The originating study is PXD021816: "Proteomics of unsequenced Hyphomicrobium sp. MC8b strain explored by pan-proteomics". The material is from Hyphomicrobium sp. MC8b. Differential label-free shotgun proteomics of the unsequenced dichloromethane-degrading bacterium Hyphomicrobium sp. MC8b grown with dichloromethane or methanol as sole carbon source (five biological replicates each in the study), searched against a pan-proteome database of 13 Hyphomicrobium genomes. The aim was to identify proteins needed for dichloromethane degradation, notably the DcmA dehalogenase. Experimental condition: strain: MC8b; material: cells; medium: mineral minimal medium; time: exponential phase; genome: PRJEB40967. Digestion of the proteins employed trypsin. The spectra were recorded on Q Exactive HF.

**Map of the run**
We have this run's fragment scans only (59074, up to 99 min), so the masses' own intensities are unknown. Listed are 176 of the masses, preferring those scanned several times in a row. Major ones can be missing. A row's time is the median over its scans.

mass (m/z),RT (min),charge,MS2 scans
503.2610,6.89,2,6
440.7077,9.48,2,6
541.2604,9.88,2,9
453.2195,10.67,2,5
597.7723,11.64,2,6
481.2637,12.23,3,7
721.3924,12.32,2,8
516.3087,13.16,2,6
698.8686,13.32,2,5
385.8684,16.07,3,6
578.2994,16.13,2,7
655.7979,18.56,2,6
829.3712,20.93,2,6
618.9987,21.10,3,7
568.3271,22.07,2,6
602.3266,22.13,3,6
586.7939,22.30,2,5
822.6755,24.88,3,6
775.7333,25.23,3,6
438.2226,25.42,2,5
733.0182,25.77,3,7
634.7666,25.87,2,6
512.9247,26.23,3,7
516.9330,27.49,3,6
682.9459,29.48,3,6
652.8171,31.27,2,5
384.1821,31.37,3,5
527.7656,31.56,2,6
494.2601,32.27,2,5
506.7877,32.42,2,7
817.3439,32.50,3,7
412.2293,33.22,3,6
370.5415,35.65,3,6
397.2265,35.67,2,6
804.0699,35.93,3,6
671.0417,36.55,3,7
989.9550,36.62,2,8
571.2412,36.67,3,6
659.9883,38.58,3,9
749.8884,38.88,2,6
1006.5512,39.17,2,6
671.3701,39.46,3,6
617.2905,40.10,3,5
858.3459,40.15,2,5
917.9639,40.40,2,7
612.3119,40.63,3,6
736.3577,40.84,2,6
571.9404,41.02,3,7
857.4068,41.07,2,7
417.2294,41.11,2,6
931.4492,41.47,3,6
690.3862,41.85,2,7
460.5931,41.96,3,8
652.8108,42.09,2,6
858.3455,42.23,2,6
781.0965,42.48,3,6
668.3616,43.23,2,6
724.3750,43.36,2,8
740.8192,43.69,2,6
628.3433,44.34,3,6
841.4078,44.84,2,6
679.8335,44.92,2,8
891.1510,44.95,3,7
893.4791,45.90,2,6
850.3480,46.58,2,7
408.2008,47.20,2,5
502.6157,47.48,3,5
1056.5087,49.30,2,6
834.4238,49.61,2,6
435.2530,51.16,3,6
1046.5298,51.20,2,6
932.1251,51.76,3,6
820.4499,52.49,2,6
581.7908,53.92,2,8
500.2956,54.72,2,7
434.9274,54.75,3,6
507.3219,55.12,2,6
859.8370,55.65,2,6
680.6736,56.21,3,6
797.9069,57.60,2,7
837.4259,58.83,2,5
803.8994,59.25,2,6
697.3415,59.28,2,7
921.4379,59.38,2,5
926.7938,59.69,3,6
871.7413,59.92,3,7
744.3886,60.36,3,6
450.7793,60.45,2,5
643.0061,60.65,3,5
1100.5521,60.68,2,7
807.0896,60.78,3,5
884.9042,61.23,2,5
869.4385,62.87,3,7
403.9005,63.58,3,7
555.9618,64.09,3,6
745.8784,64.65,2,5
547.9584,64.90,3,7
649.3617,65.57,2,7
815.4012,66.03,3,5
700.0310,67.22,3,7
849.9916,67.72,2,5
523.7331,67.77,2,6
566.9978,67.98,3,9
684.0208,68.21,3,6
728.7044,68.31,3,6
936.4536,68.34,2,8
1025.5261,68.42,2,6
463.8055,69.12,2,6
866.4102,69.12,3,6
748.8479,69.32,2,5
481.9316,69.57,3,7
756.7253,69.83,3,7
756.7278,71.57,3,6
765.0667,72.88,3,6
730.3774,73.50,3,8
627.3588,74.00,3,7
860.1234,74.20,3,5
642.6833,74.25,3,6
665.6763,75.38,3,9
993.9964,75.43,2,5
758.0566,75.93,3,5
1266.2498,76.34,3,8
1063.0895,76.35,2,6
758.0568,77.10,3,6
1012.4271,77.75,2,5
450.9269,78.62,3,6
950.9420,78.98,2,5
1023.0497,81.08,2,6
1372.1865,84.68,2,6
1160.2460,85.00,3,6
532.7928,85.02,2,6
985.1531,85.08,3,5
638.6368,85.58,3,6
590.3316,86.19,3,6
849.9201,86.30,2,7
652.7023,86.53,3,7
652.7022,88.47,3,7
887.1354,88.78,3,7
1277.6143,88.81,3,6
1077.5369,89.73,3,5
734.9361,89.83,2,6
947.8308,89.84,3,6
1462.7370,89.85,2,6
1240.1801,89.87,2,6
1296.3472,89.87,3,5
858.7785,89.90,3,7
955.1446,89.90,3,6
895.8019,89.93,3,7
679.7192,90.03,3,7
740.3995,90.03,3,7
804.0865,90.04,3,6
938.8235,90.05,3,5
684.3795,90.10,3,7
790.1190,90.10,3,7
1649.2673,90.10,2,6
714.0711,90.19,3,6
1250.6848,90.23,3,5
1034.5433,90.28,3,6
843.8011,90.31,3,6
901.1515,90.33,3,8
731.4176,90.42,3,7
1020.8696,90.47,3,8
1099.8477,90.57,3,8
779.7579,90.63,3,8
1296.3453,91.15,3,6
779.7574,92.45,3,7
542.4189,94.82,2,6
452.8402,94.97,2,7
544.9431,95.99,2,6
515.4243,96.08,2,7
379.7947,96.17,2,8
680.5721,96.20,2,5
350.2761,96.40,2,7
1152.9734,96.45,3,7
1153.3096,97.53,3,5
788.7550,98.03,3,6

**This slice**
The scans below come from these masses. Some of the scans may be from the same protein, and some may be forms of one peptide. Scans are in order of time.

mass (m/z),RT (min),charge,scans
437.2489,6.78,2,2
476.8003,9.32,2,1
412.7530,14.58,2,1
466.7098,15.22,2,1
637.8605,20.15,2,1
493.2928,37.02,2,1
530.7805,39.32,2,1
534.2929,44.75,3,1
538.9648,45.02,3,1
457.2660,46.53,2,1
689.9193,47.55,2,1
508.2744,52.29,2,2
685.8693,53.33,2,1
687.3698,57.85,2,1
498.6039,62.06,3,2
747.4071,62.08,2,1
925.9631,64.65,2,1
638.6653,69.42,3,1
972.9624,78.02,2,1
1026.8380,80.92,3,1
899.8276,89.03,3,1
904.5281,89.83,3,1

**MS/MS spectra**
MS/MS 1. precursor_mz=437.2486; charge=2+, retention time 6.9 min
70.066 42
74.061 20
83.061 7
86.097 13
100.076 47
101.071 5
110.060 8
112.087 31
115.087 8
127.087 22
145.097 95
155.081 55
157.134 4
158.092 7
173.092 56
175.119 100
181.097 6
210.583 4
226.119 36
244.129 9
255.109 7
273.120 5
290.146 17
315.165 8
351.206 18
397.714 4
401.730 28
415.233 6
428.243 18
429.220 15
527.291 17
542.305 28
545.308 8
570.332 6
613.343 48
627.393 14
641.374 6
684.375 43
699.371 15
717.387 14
Possible identities:
1. ATAALRDR (highly likely)
Protein: OmpA/MotB domain-containing protein (HYPDE_37448, N0BFD4, Hyphomicrobium denitrificans)
Interpreted peaks: 74.061 -> imm(T); 86.097 -> imm(L/I); 112.087 -> imm(R-NH3); 145.097 -> a2; 155.081 -> b2-H2O; 158.092 -> y1-NH3; 173.092 -> b2; 175.119 -> y1; 226.119 -> b3-H2O; 244.129 -> b3; 273.120 -> y2-NH3; 290.146 -> y2; 315.165 -> b4; 351.206 -> y6²⁺; 401.730 -> y7²⁺; 429.220 -> y3-NH3; 542.305 -> y4-NH3; 613.343 -> y5-NH3; 684.375 -> y6-NH3; 699.371 -> b7

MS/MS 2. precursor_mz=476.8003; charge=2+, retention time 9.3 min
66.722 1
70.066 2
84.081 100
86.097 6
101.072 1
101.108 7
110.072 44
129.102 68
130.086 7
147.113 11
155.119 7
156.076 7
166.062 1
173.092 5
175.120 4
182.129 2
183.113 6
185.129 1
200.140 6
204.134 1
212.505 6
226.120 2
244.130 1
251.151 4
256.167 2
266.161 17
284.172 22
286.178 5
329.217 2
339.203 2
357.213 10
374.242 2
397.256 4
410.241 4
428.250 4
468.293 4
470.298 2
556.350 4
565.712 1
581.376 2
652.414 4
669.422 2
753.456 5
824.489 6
Possible identities:
1. KATALAIHK (almost certain)
Protein: Formaldehyde-activating enzyme (HYPDE_33638, N0BE50, Hyphomicrobium denitrificans)
Interpreted peaks: 84.081 -> imm(K-NH3); 86.097 -> imm(L/I); 101.108 -> a1; 110.072 -> imm(H); 129.102 -> y1-H2O; 130.086 -> y1-NH3; 147.113 -> y1; 182.129 -> b2-H2O; 183.113 -> b2-NH3; 200.140 -> b2; 226.120 -> internal-ATA-H2O; 244.130 -> internal-ATA; 256.167 -> internal-ALA; 266.161 -> y2-H2O; 284.172 -> y2; 286.178 -> internal-TAL; 357.213 -> internal-ATAL; 397.256 -> y3; 468.293 -> y4; 556.350 -> b6; 581.376 -> y5; 652.414 -> y6; 669.422 -> b7; 753.456 -> y7; 824.489 -> y8

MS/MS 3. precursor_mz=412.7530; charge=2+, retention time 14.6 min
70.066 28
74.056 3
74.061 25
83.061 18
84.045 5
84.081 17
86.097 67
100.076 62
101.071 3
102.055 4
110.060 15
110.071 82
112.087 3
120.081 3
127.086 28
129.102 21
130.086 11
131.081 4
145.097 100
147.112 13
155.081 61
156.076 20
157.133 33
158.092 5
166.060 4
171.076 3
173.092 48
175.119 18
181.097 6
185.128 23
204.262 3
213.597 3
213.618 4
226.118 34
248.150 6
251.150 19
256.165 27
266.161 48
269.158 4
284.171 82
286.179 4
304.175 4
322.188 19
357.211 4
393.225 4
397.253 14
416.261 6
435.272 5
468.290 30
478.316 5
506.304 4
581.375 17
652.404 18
Against scan 2, this peptide measures about 128.09 Da lighter. Shared peaks include scan 2's y1, y2, y3, y4, y5 and y6.
Possible identities:
1. ATALAIHK (almost certain)
Protein: Formaldehyde-activating enzyme (HYPDE_33638, N0BE50, Hyphomicrobium denitrificans)
Interpreted peaks: 74.061 -> imm(T); 84.081 -> imm(K-NH3); 86.097 -> imm(L/I); 110.071 -> imm(H); 129.102 -> y1-H2O; 130.086 -> y1-NH3; 145.097 -> a2; 147.112 -> y1; 155.081 -> b2-H2O; 157.133 -> internal-AL-CO; 173.092 -> b2; 185.128 -> internal-AL; 226.118 -> b3-H2O; 251.150 -> internal-IH; 256.165 -> internal-ALA; 266.161 -> y2-H2O; 284.171 -> y2; 322.188 -> internal-AIH; 357.211 -> b4; 397.253 -> y3; 435.272 -> internal-LAIH; 468.290 -> y4; 581.375 -> y5; 652.404 -> y6

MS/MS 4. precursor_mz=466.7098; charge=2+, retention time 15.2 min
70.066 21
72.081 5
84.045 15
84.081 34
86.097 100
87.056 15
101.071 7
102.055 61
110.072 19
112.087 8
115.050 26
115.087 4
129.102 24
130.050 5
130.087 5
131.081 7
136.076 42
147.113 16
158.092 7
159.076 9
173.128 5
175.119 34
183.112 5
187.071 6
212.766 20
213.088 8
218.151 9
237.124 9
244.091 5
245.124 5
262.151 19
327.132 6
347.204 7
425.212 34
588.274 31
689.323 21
Possible identities:
1. GGETYYSR (almost certain)
Protein: Predicted 5' DNA nuclease, flap endonuclease-1-like, helix-3-turn-helix (H3TH) domain (SAMN04488557_1036, A0A1I7N1R6, Hyphomicrobium facile)
Interpreted peaks: 84.045 -> imm(E-H2O); 87.056 -> a2; 102.055 -> imm(E); 112.087 -> imm(R-NH3); 115.050 -> b2; 136.076 -> imm(Y); 158.092 -> y1-NH3; 175.119 -> y1; 244.091 -> b3; 245.124 -> y2-NH3; 262.151 -> y2; 327.132 -> b4-H2O; 425.212 -> y3; 588.274 -> y4; 689.323 -> y5

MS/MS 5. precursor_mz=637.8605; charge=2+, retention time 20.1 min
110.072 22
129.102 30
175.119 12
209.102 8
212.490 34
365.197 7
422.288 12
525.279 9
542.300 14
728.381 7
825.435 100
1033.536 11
Possible identities:
1. LKAHPWPGNVR (highly likely)
Protein: a variant or close relative of DNA-binding transcriptional regulator NtrC (ntrC, A0A1I7NWL1, Hyphomicrobium facile)
Interpreted peaks: 110.072 -> imm(H); 175.119 -> y1; 209.102 -> internal-AH; 525.279 -> y5-NH3; 542.300 -> y5; 728.381 -> y6; 825.435 -> y7; 1033.536 -> y9

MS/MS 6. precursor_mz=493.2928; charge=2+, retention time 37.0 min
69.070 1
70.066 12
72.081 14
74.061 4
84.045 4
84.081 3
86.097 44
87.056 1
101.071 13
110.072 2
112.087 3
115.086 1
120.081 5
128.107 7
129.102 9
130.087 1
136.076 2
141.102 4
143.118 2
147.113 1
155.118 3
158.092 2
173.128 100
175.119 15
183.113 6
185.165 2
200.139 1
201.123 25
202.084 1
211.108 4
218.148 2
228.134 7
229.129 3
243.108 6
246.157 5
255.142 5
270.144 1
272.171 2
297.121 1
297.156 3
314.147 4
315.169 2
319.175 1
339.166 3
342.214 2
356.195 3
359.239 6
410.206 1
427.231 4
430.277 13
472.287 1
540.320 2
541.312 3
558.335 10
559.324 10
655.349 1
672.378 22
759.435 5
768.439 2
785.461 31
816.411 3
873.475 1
Possible identities:
1. TVLNQALAR (almost certain)
Protein: DNA-binding transcriptional regulator NtrC (ntrC, A0A1I7NWL1, Hyphomicrobium facile)
Interpreted peaks: 72.081 -> imm(V); 74.061 -> a1; 84.045 -> imm(Q-NH3); 86.097 -> imm(L/I); 87.056 -> imm(N); 101.071 -> imm(Q); 112.087 -> imm(R-NH3); 158.092 -> y1-NH3; 173.128 -> a2; 175.119 -> y1; 183.113 -> b2-H2O; 200.139 -> internal-LN-CO; 201.123 -> b2; 228.134 -> internal-LN; 229.129 -> y2-NH3; 243.108 -> internal-NQ; 246.157 -> y2; 314.147 -> internal-NQA; 342.214 -> y3-NH3; 356.195 -> internal-LNQ; 359.239 -> y3; 427.231 -> internal-LNQA; 430.277 -> y4; 541.312 -> y5-NH3; 558.335 -> y5; 655.349 -> y6-NH3; 672.378 -> y6; 768.439 -> y7-NH3; 785.461 -> y7

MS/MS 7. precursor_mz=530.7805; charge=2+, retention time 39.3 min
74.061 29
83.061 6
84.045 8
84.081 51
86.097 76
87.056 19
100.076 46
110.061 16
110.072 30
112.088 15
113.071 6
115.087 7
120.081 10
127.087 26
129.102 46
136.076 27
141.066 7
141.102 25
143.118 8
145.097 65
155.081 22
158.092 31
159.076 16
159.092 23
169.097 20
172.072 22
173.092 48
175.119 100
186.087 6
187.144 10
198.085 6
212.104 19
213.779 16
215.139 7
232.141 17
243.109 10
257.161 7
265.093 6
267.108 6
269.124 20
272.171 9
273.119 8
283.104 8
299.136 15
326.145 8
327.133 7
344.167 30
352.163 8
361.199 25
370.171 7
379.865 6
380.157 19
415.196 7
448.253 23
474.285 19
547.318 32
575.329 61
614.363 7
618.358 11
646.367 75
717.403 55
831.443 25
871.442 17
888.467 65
Possible identities:
1. ATGNAATLWR (almost certain)
Protein: DNA-binding transcriptional regulator NtrC (ntrC, A0A1I7NWL1, Hyphomicrobium facile)
Interpreted peaks: 74.061 -> imm(T); 86.097 -> imm(L/I); 87.056 -> imm(N); 112.088 -> imm(R-NH3); 141.066 -> internal-TG-H2O; 145.097 -> a2; 155.081 -> b2-H2O; 158.092 -> y1-NH3; 159.076 -> internal-TG; 159.092 -> imm(W); 172.072 -> internal-GN; 173.092 -> b2; 175.119 -> y1; 186.087 -> internal-NA; 187.144 -> internal-TL-CO; 212.104 -> b3-H2O; 215.139 -> internal-TL; 243.109 -> internal-GNA; 273.119 -> internal-TGN; 326.145 -> b4-H2O; 327.133 -> b4-NH3; 361.199 -> y2; 415.196 -> b5; 474.285 -> y3; 575.329 -> y4; 646.367 -> y5; 717.403 -> y6; 831.443 -> y7; 871.442 -> y8-NH3; 888.467 -> y8

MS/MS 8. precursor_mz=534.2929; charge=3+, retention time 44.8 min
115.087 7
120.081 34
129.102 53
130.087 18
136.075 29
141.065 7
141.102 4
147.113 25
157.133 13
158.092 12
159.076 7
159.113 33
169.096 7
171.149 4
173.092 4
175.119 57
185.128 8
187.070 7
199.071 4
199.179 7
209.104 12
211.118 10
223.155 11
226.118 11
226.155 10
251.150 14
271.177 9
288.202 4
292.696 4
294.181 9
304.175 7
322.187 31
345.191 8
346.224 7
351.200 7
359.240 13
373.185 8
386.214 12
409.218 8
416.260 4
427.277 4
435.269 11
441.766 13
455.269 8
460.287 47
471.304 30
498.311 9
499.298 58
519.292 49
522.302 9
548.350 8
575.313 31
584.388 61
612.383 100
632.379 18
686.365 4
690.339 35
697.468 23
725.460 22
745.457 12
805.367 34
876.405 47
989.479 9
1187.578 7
Possible identities:
1. ARGTILIADDDTAIR (almost certain)
Protein: DNA-binding transcriptional regulator NtrC (ntrC, A0A1I7NWL1, Hyphomicrobium facile)
Interpreted peaks: 141.065 -> internal-GT-H2O; 157.133 -> internal-IA-CO; 158.092 -> y1-NH3; 159.076 -> internal-GT; 173.092 -> internal-TA; 175.119 -> y1; 185.128 -> internal-IA; 187.070 -> internal-AD; 211.118 -> b2-NH3; 271.177 -> y2-NH3; 288.202 -> y2; 359.240 -> y3; 386.214 -> b4; 460.287 -> y4; 471.304 -> a5; 499.298 -> b5; 575.313 -> y5; 584.388 -> a6; 612.383 -> b6; 690.339 -> y6; 697.468 -> a7; 725.460 -> b7; 805.367 -> y7; 876.405 -> y8; 989.479 -> y9

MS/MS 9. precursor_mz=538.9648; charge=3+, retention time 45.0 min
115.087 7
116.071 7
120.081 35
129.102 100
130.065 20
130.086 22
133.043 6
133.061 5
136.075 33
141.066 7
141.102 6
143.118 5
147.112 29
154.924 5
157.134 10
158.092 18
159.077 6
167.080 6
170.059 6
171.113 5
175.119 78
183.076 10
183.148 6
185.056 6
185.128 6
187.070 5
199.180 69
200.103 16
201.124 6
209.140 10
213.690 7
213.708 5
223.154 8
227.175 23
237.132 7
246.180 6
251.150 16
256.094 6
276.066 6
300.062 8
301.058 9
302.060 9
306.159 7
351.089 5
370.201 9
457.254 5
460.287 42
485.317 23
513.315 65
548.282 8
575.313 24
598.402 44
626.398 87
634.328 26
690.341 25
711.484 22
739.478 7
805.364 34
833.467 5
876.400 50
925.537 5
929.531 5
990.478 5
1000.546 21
Compared with scan 8, the neutral mass is about 14.02 Da heavier. Shared peaks include scan 8's y1, y4, y5, y6, y7 and y8. Shifted by that mass: that scan's b5 to 513.315, b6 to 626.398, b7 to 739.478.
Possible identities:
1. AR[Methyl]GTILIADDDTAIR (highly likely)
Protein: DNA-binding transcriptional regulator NtrC (ntrC, A0A1I7NWL1, Hyphomicrobium facile)
Interpreted peaks: 158.092 -> y1-NH3; 175.119 -> y1; 460.287 -> y4; 485.317 -> a5; 513.315 -> b5; 575.313 -> y5; 598.402 -> a6; 626.398 -> b6; 690.341 -> y6; 711.484 -> a7; 739.478 -> b7; 805.364 -> y7; 876.400 -> y8; 925.537 -> b9

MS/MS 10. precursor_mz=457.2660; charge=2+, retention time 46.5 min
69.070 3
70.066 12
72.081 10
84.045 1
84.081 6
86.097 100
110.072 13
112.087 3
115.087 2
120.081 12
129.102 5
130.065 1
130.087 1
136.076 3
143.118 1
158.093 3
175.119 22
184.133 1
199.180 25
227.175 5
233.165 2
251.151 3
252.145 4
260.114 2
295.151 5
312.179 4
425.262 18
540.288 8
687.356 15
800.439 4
Possible identities:
1. ILFDIHR (almost certain)
Protein: Formaldehyde-activating enzyme (HYPDE_33638, N0BE50, Hyphomicrobium denitrificans)
Interpreted peaks: 86.097 -> imm(L/I); 110.072 -> imm(H); 112.087 -> imm(R-NH3); 120.081 -> imm(F); 158.093 -> y1-NH3; 175.119 -> y1; 199.180 -> a2; 227.175 -> b2; 251.151 -> internal-IH; 295.151 -> y2-NH3; 312.179 -> y2; 425.262 -> y3; 540.288 -> y4; 687.356 -> y5; 800.439 -> y6

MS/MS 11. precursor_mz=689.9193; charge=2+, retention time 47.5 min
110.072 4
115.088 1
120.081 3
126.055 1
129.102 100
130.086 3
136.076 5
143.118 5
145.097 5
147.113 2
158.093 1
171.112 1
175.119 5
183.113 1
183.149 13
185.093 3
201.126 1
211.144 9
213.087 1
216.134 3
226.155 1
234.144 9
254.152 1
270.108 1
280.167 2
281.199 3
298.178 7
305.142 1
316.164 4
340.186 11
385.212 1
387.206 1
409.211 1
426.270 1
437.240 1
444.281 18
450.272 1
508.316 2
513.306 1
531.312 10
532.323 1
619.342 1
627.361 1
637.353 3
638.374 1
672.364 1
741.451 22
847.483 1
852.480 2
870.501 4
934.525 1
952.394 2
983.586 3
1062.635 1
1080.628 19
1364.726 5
Possible identities:
1. GLKPIEPISPLSK (almost certain)
Protein: Predicted 5' DNA nuclease, flap endonuclease-1-like, helix-3-turn-helix (H3TH) domain (SAMN04488557_1036, A0A1I7N1R6, Hyphomicrobium facile)
Interpreted peaks: 129.102 -> y1-H2O; 130.086 -> y1-NH3; 143.118 -> a2; 147.113 -> y1; 171.112 -> b2; 216.134 -> y2-H2O; 234.144 -> y2; 280.167 -> internal-PIS-H2O; 281.199 -> b3-H2O; 298.178 -> internal-PIS; 340.186 -> internal-PIE; 426.270 -> y4-H2O; 437.240 -> internal-PIEP; 444.281 -> y4; 508.316 -> internal-PISPL; 513.306 -> y5-H2O; 531.312 -> y5; 627.361 -> y6-NH3; 637.353 -> internal-PIEPIS; 638.374 -> b6; 741.451 -> y7; 852.480 -> y8-H2O; 870.501 -> y8; 983.586 -> y9; 1062.635 -> y10-H2O; 1080.628 -> y10

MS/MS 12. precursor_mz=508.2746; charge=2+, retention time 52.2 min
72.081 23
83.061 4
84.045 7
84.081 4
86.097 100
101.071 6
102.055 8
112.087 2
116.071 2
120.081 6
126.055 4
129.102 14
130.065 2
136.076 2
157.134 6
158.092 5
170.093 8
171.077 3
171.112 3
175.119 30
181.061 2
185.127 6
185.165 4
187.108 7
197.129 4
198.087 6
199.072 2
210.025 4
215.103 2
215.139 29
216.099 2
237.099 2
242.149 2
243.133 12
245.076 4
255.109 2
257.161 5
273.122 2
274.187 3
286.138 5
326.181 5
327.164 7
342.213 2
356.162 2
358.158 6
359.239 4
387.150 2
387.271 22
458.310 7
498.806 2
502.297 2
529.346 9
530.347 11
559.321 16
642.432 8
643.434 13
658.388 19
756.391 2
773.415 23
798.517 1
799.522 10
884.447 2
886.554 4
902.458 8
Possible identities:
1. LEDVGDLVR (almost certain)
Protein: a variant or close relative of DNA-binding transcriptional regulator NtrC (ntrC, A0A1I7NWL1, Hyphomicrobium facile)
Interpreted peaks: 72.081 -> imm(V); 84.045 -> imm(E-H2O); 86.097 -> imm(L/I); 102.055 -> imm(E); 112.087 -> imm(R-NH3); 158.092 -> y1-NH3; 175.119 -> y1; 187.108 -> internal-DV-CO; 215.103 -> internal-DV; 215.139 -> a2; 243.133 -> b2; 245.076 -> internal-ED; 257.161 -> y2-NH3; 274.187 -> y2; 286.138 -> internal-GDL; 358.158 -> b3; 387.150 -> internal-DVGD; 387.271 -> y3; 502.297 -> y4; 559.321 -> y5; 658.388 -> y6; 756.391 -> y7-NH3; 773.415 -> y7; 884.447 -> y8-H2O; 902.458 -> y8
Likely also present: QSGVLAVALR/2 at m/z 507.31, with 216.099 -> b2; 359.239 -> y3; 458.310 -> y4; 529.346 -> y5; 642.432 -> y6; 798.517 -> y8

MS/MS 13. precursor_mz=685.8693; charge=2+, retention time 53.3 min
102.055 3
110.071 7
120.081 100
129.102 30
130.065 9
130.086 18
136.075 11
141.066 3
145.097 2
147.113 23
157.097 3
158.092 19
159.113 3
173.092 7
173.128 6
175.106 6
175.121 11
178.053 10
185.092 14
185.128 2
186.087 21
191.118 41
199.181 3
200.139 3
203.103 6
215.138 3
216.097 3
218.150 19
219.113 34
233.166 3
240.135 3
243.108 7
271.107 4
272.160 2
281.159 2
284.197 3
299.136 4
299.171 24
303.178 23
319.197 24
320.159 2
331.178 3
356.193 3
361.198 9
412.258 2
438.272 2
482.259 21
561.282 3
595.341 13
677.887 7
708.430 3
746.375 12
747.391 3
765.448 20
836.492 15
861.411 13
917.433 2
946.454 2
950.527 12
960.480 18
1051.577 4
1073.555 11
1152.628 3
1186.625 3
Possible identities:
1. FATTNAGLLYTAK (almost certain)
Protein: MFS transporter, OFA family, oxalate/formate antiporter (SAMN04488557_3639, A0A1I7NUD0, Hyphomicrobium facile)
Interpreted peaks: 120.081 -> imm(F); 129.102 -> y1-H2O; 130.086 -> y1-NH3; 136.075 -> imm(Y); 145.097 -> internal-AT-CO; 147.113 -> y1; 173.092 -> internal-AT; 175.106 -> internal-TT-CO; 185.092 -> internal-TT-H2O; 191.118 -> a2; 200.139 -> y2-H2O; 203.103 -> internal-TT; 216.097 -> internal-TN; 218.150 -> y2; 219.113 -> b2; 243.108 -> internal-NAG; 284.197 -> internal-GLL; 319.197 -> y3; 320.159 -> b3; 356.193 -> internal-NAGL; 482.259 -> y4; 595.341 -> y5; 708.430 -> y6; 765.448 -> y7; 836.492 -> y8; 950.527 -> y9; 1051.577 -> y10; 1152.628 -> y11
Likely also present: NALLVDSIQDQR/2 at m/z 686.37, with 186.087 -> b2; 299.171 -> b3; 303.178 -> y2; 412.258 -> b4; 746.375 -> y6; 861.411 -> y7; 960.480 -> y8; 1073.555 -> y9

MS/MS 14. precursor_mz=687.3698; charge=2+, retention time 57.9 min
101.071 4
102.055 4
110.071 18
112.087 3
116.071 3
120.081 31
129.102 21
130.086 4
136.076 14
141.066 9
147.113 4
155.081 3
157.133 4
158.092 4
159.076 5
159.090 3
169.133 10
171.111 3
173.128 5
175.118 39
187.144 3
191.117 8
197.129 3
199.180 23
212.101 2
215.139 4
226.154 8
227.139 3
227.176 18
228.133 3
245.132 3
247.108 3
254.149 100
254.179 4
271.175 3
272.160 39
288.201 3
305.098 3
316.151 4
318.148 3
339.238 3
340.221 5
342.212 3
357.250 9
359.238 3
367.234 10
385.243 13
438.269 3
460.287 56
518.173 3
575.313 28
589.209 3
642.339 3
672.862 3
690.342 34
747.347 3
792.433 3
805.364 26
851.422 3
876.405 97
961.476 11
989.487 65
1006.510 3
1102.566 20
Compared with scan 8, this peptide measures about 227.13 Da lighter. The peaks in common include that scan's y2, y3, y4, y5, y6, y7, y8 and y9. Shifted by that mass: scan 8's b4 to 159.076 (b2 here), b5 to 272.160 (b3 here), b6 to 385.243 (b4 here).
Possible identities:
1. GTILIADDDTAIR (almost certain)
Protein: DNA-binding transcriptional regulator NtrC (ntrC, A0A1I7NWL1, Hyphomicrobium facile)
Interpreted peaks: 112.087 -> imm(R-NH3); 141.066 -> b2-H2O; 158.092 -> y1-NH3; 159.076 -> b2; 175.118 -> y1; 187.144 -> internal-TI-CO; 197.129 -> internal-TI-H2O; 199.180 -> internal-IL-CO; 215.139 -> internal-TI; 227.176 -> internal-IL; 254.149 -> b3-H2O; 271.175 -> y2-NH3; 272.160 -> b3; 288.201 -> y2; 342.212 -> y3-NH3; 357.250 -> a4; 359.238 -> y3; 367.234 -> b4-H2O; 385.243 -> b4; 460.287 -> y4; 575.313 -> y5; 690.342 -> y6; 805.364 -> y7; 876.405 -> y8; 989.487 -> y9; 1102.566 -> y10

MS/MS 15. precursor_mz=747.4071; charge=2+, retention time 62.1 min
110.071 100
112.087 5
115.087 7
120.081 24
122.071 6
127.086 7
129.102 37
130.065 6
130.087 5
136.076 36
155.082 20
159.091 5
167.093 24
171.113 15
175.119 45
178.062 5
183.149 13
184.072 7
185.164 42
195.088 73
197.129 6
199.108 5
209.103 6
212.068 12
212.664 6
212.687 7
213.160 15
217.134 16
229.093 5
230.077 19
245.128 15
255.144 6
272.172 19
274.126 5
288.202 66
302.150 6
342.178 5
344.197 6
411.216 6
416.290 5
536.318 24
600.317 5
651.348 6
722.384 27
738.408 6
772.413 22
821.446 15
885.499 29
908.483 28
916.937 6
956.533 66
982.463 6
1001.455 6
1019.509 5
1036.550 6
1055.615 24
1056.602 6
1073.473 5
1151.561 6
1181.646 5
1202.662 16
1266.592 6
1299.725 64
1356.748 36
Possible identities:
1. HGPFVAINMAAIPR (almost certain)
Protein: DNA-binding transcriptional regulator NtrC (ntrC, A0A1I7NWL1, Hyphomicrobium facile)
Interpreted peaks: 110.071 -> imm(H); 112.087 -> imm(R-NH3); 120.081 -> imm(F); 127.086 -> internal-GP-CO; 155.082 -> internal-GP; 167.093 -> a2; 171.113 -> internal-VA; 175.119 -> y1; 195.088 -> b2; 217.134 -> internal-PF-CO; 245.128 -> internal-PF; 255.144 -> y2-NH3; 272.172 -> y2; 302.150 -> internal-GPF; 344.197 -> internal-PFV; 651.348 -> b13-H2O²⁺; 738.408 -> prec-H2O²⁺; 772.413 -> y7; 885.499 -> y8; 956.533 -> y9; 1202.662 -> y11; 1299.725 -> y12; 1356.748 -> y13

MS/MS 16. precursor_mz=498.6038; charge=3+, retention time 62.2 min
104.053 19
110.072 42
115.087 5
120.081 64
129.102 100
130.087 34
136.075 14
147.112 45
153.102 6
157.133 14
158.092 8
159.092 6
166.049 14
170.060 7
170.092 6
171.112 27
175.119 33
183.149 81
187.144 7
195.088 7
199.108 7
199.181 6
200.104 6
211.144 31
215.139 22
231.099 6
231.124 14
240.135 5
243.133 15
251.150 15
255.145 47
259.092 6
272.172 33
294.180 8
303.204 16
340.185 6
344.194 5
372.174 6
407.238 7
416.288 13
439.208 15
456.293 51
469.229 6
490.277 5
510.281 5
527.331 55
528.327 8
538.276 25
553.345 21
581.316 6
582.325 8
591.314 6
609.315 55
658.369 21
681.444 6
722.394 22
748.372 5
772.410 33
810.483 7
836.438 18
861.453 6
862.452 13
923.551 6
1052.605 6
Same neutral mass as scan 15, at another charge and at about the same time. The peaks in common include scan 15's b2, y1, y2 and y7.
Possible identities:
1. HGPFVAINMAAIPR (highly likely)
Protein: DNA-binding transcriptional regulator NtrC (ntrC, A0A1I7NWL1, Hyphomicrobium facile)
Interpreted peaks: 104.053 -> imm(M); 110.072 -> imm(H); 120.081 -> imm(F); 158.092 -> y1-NH3; 171.112 -> internal-VA; 175.119 -> y1; 183.149 -> internal-IP-CO; 195.088 -> b2; 211.144 -> internal-IP; 255.145 -> y2-NH3; 272.172 -> y2; 344.194 -> internal-PFV; 439.208 -> b4; 456.293 -> y4; 510.281 -> a5; 527.331 -> y5; 538.276 -> b5; 581.316 -> a6; 609.315 -> b6; 658.369 -> y6; 722.394 -> b7; 772.410 -> y7; 836.438 -> b8

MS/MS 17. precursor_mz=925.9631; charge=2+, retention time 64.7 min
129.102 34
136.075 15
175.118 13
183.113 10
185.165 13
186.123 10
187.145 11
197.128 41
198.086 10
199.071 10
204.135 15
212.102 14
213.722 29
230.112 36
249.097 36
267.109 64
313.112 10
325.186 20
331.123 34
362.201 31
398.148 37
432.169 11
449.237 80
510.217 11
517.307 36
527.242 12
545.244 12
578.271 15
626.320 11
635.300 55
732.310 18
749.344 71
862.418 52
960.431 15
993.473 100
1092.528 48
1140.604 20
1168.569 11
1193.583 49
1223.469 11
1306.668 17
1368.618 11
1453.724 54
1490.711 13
Possible identities:
1. LTQSDLTVMINGESGTGK (almost certain)
Protein: DNA-binding transcriptional regulator NtrC (ntrC, A0A1I7NWL1, Hyphomicrobium facile)
Interpreted peaks: 129.102 -> y1-H2O; 186.123 -> y2-H2O; 187.145 -> a2; 197.128 -> b2-H2O; 204.135 -> y2; 212.102 -> internal-TQ-H2O; 230.112 -> internal-TQ; 313.112 -> internal-QSD-H2O; 325.186 -> b3-H2O; 331.123 -> internal-QSD; 362.201 -> y4; 432.169 -> internal-TQSD; 449.237 -> y5; 527.242 -> b5-H2O; 578.271 -> y6; 635.300 -> y7; 732.310 -> y8-NH3; 749.344 -> y8; 862.418 -> y9; 993.473 -> y10; 1092.528 -> y11; 1193.583 -> y12; 1306.668 -> y13; 1490.711 -> y15-H2O

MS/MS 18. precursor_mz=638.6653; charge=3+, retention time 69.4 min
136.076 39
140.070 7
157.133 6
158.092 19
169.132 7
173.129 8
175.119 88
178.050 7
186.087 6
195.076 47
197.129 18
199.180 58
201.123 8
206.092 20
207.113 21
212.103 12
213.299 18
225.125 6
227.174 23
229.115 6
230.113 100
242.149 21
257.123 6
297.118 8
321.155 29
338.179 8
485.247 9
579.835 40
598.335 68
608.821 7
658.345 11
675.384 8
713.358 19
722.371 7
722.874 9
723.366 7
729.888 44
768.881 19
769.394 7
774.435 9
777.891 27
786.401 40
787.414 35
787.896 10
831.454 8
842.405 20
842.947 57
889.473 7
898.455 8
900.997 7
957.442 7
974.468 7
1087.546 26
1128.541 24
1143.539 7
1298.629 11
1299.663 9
Possible identities:
1. TQIQQGLFREDLFYR (almost certain)
Protein: DNA-binding transcriptional regulator NtrC (ntrC, A0A1I7NWL1, Hyphomicrobium facile)
Interpreted peaks: 136.076 -> imm(Y); 158.092 -> y1-NH3; 175.119 -> y1; 186.087 -> internal-QG; 212.103 -> b2-H2O; 230.113 -> b2; 242.149 -> internal-QI; 257.123 -> internal-QQ; 321.155 -> y2-NH3; 338.179 -> y2; 485.247 -> y3; 598.335 -> y4; 658.345 -> y10²⁺; 713.358 -> y5; 722.371 -> y11²⁺; 722.874 -> y11²⁺ iso1; 777.891 -> y12-NH3²⁺; 786.401 -> y12²⁺; 842.405 -> y6; 842.947 -> y13²⁺; 898.455 -> y14-NH3²⁺; 1128.541 -> y8-NH3

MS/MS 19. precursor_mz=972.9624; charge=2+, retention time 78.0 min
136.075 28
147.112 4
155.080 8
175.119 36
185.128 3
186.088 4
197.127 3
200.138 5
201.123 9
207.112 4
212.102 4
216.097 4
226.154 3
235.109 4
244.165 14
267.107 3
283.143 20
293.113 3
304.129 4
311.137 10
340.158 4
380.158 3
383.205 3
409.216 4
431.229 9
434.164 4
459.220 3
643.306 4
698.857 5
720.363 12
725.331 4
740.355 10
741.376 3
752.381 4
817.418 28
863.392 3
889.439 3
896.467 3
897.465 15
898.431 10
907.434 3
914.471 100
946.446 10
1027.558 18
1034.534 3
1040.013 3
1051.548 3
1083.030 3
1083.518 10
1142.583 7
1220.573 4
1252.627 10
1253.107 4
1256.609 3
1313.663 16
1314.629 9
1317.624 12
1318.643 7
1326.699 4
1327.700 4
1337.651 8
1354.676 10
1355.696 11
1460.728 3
Possible identities:
1. YFSSFGNDLPPPGLYDR (almost certain)
Protein: DNA-binding transcriptional regulator NtrC (ntrC, A0A1I7NWL1, Hyphomicrobium facile)
Interpreted peaks: 136.075 -> imm(Y); 155.080 -> internal-PG; 175.119 -> y1; 207.112 -> internal-FS-CO; 235.109 -> internal-FS; 283.143 -> a2; 311.137 -> b2; 380.158 -> b3-H2O; 431.229 -> internal-PGLY; 434.164 -> internal-FGND; 643.306 -> internal-PPGLYD; 720.363 -> y6; 817.418 -> y7; 896.467 -> y8-H2O; 914.471 -> y8; 1027.558 -> y9; 1142.583 -> y10; 1256.609 -> y11; 1313.663 -> y12; 1460.728 -> y13

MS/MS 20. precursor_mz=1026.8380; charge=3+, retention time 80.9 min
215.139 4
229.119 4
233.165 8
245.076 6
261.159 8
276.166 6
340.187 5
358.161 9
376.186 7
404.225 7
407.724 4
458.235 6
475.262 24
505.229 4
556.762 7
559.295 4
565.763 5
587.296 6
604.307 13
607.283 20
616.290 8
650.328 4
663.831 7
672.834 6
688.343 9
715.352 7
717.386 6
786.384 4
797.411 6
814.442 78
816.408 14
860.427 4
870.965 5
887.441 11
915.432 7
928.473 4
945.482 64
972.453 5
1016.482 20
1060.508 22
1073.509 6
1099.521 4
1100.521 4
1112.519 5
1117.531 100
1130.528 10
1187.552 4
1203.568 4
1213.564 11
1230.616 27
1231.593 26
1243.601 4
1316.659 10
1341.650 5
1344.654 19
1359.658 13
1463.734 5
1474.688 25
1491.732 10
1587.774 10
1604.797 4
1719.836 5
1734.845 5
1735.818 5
Possible identities:
1. TPGRFEQAEGGTLFLDEIGDMPLEAQTR (almost certain)
Protein: DNA-binding transcriptional regulator NtrC (ntrC, A0A1I7NWL1, Hyphomicrobium facile)
Interpreted peaks: 215.139 -> internal-TL; 229.119 -> internal-LD; 233.165 -> internal-LF-CO; 245.076 -> internal-DE; 261.159 -> internal-LF; 276.166 -> y2; 340.187 -> internal-PLE; 358.161 -> internal-LDE; 376.186 -> internal-FLD; 404.225 -> y3; 407.724 -> y7²⁺; 458.235 -> y4-NH3; 475.262 -> y4; 505.229 -> internal-FLDE; 556.762 -> b11-H2O²⁺; 559.295 -> b5; 565.763 -> b11²⁺; 587.296 -> internal-PGRFE; 604.307 -> y5; 607.283 -> b12-H2O²⁺; 616.290 -> b12²⁺; 663.831 -> b13-H2O²⁺; 672.834 -> b13²⁺; 688.343 -> b6; 715.352 -> internal-PGRFEQ; 717.386 -> y6; 797.411 -> y7-NH3; 814.442 -> y7; 816.408 -> b7; 860.427 -> b16²⁺; 887.441 -> b8; 928.473 -> y8-NH3; 945.482 -> y8; 1016.482 -> b9; 1060.508 -> y9; 1073.509 -> b10; 1099.521 -> y10-H2O; 1100.521 -> y10-NH3; 1112.519 -> b11-H2O; 1117.531 -> y10; 1130.528 -> b11; 1187.552 -> y22-NH3²⁺; 1213.564 -> b12-H2O; 1230.616 -> y11; 1231.593 -> b12; 1316.659 -> a13; 1341.650 -> y12-H2O; 1344.654 -> b13; 1359.658 -> y12; 1463.734 -> a14; 1474.688 -> y13; 1491.732 -> b14; 1587.774 -> y14; 1604.797 -> b15; 1719.836 -> b16; 1734.845 -> y15

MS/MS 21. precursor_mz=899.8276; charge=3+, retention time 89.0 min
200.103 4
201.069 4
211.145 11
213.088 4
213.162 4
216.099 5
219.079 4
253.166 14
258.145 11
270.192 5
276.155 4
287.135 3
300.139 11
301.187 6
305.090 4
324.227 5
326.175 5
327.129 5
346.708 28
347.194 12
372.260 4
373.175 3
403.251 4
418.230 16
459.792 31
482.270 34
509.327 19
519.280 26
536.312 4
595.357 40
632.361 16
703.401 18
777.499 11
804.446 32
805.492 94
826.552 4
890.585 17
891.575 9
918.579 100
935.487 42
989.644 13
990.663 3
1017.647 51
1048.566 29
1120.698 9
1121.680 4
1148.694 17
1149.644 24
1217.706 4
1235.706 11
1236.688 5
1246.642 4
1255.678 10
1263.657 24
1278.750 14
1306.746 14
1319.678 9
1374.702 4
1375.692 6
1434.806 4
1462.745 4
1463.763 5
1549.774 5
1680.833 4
Possible identities:
1. LRPDLPIIVMSAQNTLMTALTAAEK (almost certain)
Protein: DNA-binding transcriptional regulator NtrC (ntrC, A0A1I7NWL1, Hyphomicrobium facile)
Interpreted peaks: 200.103 -> internal-AQ; 201.069 -> internal-MS-H2O; 211.145 -> internal-LP; 213.088 -> internal-PD; 213.162 -> internal-IV; 216.099 -> internal-NT; 219.079 -> internal-MS; 253.166 -> b2-NH3; 258.145 -> y2-H2O; 270.192 -> b2; 276.155 -> y2; 287.135 -> internal-SAQ; 324.227 -> internal-LPI; 346.708 -> b6²⁺; 347.194 -> y3; 373.175 -> internal-TAAE; 403.251 -> b7²⁺; 418.230 -> y4; 459.792 -> b8²⁺; 482.270 -> b4; 509.327 -> b9²⁺; 519.280 -> y5; 536.312 -> internal-PDLPI; 595.357 -> b5; 632.361 -> y6; 703.401 -> y7; 777.499 -> a7; 804.446 -> y8; 805.492 -> b7; 890.585 -> a8; 918.579 -> b8; 935.487 -> y9; 989.644 -> a9; 1017.647 -> b9; 1048.566 -> y10; 1120.698 -> a10; 1148.694 -> b10; 1217.706 -> b11-H2O; 1235.706 -> b11; 1246.642 -> y12-NH3; 1263.657 -> y12; 1306.746 -> b12; 1374.702 -> y13-NH3; 1434.806 -> b13; 1462.745 -> y14; 1549.774 -> y15; 1680.833 -> y16

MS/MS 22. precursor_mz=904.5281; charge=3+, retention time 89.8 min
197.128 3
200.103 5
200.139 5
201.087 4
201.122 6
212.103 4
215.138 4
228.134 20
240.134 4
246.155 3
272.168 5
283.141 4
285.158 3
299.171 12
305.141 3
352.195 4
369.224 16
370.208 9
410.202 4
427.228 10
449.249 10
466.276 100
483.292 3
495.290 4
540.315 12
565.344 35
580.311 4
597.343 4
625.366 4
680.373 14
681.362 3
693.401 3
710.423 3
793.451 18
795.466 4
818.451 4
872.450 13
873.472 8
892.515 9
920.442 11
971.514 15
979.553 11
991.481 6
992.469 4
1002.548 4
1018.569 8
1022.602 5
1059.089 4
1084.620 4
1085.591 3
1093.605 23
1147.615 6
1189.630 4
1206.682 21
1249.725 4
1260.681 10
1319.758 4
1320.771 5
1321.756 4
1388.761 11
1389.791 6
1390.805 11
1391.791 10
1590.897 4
Possible identities:
1. DIAAGVGIGIGVVAGAALLNSVLDVPPPR (highly likely)
Protein: OmpA/MotB domain-containing protein (HYPDE_37448, N0BFD4, Hyphomicrobium denitrificans)
Interpreted peaks: 197.128 -> internal-VP; 200.103 -> internal-AAG; 200.139 -> internal-LN-CO; 201.122 -> a2; 228.134 -> internal-LN; 272.168 -> y2; 299.171 -> internal-AAGV; 352.195 -> y3-NH3; 369.224 -> y3; 410.202 -> b5-H2O; 449.249 -> y4-NH3; 466.276 -> y4; 565.344 -> y5; 680.373 -> y6; 793.451 -> y7; 795.466 -> y16²⁺; 892.515 -> y8; 979.553 -> y9; 1084.620 -> y23-NH3²⁺; 1093.605 -> y10; 1206.682 -> y11; 1319.758 -> y12; 1320.771 -> y12 iso1; 1321.756 -> b16; 1390.805 -> y13

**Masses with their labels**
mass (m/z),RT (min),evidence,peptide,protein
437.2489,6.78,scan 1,ATAALRDR,OmpA/MotB domain-containing protein (N0BFD4)
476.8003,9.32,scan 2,KATALAIHK,Formaldehyde-activating enzyme (N0BE50)
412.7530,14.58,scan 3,ATALAIHK,Formaldehyde-activating enzyme (N0BE50)
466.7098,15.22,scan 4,GGETYYSR,"Predicted 5' DNA nuclease, flap endonuclease-1-like, helix-3-turn-helix (H3TH) domain (A0A1I7N1R6)"
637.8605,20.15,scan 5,LKAHPWPGNVR,a variant or close relative of ntrC
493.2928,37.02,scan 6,TVLNQALAR,ntrC
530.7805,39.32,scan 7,ATGNAATLWR,ntrC
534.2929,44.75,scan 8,ARGTILIADDDTAIR,ntrC
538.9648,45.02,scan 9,AR[Methyl]GTILIADDDTAIR,ntrC
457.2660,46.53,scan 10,ILFDIHR,Formaldehyde-activating enzyme (N0BE50)
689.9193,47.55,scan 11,GLKPIEPISPLSK,"Predicted 5' DNA nuclease, flap endonuclease-1-like, helix-3-turn-helix (H3TH) domain (A0A1I7N1R6)"
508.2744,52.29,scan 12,LEDVGDLVR,a variant or close relative of ntrC
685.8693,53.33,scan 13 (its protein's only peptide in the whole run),FATTNAGLLYTAK,"MFS transporter, OFA family, oxalate/formate antiporter (A0A1I7NUD0) (rests on one peptide)"
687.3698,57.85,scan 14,GTILIADDDTAIR,ntrC
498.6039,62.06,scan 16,HGPFVAINMAAIPR,ntrC
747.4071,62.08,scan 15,HGPFVAINMAAIPR,ntrC
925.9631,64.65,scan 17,LTQSDLTVMINGESGTGK,ntrC
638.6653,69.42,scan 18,TQIQQGLFREDLFYR,ntrC
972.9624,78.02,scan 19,YFSSFGNDLPPPGLYDR,ntrC
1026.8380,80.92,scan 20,TPGRFEQAEGGTLFLDEIGDMPLEAQTR,ntrC
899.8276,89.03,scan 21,LRPDLPIIVMSAQNTLMTALTAAEK,ntrC
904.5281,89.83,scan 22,DIAAGVGIGIGVVAGAALLNSVLDVPPPR,OmpA/MotB domain-containing protein (N0BFD4)

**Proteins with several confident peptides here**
- Scans 1 and 22: 2 peptides of OmpA/MotB domain-containing protein (HYPDE_37448, N0BFD4, Hyphomicrobium denitrificans). These scans cover residues 367-395 and 438-445 of its 604 residues.
- Scans 2, 3 and 10: 3 peptides of Formaldehyde-activating enzyme (HYPDE_33638, N0BE50, Hyphomicrobium denitrificans). These scans cover residues 139-154 of its 185 residues.
- Scans 4 and 11: 2 peptides of Predicted 5' DNA nuclease, flap endonuclease-1-like, helix-3-turn-helix (H3TH) domain (SAMN04488557_1036, A0A1I7N1R6, Hyphomicrobium facile). These scans cover residues 372-379 and 458-470 of its 608 residues.
- Scans 5, 6, 7, 8, 9, 12, 14, 15, 16, 17, 18, 19, 20 and 21: 12 peptides of DNA-binding transcriptional regulator NtrC (ntrC, A0A1I7NWL1, Hyphomicrobium facile) or of its close relatives.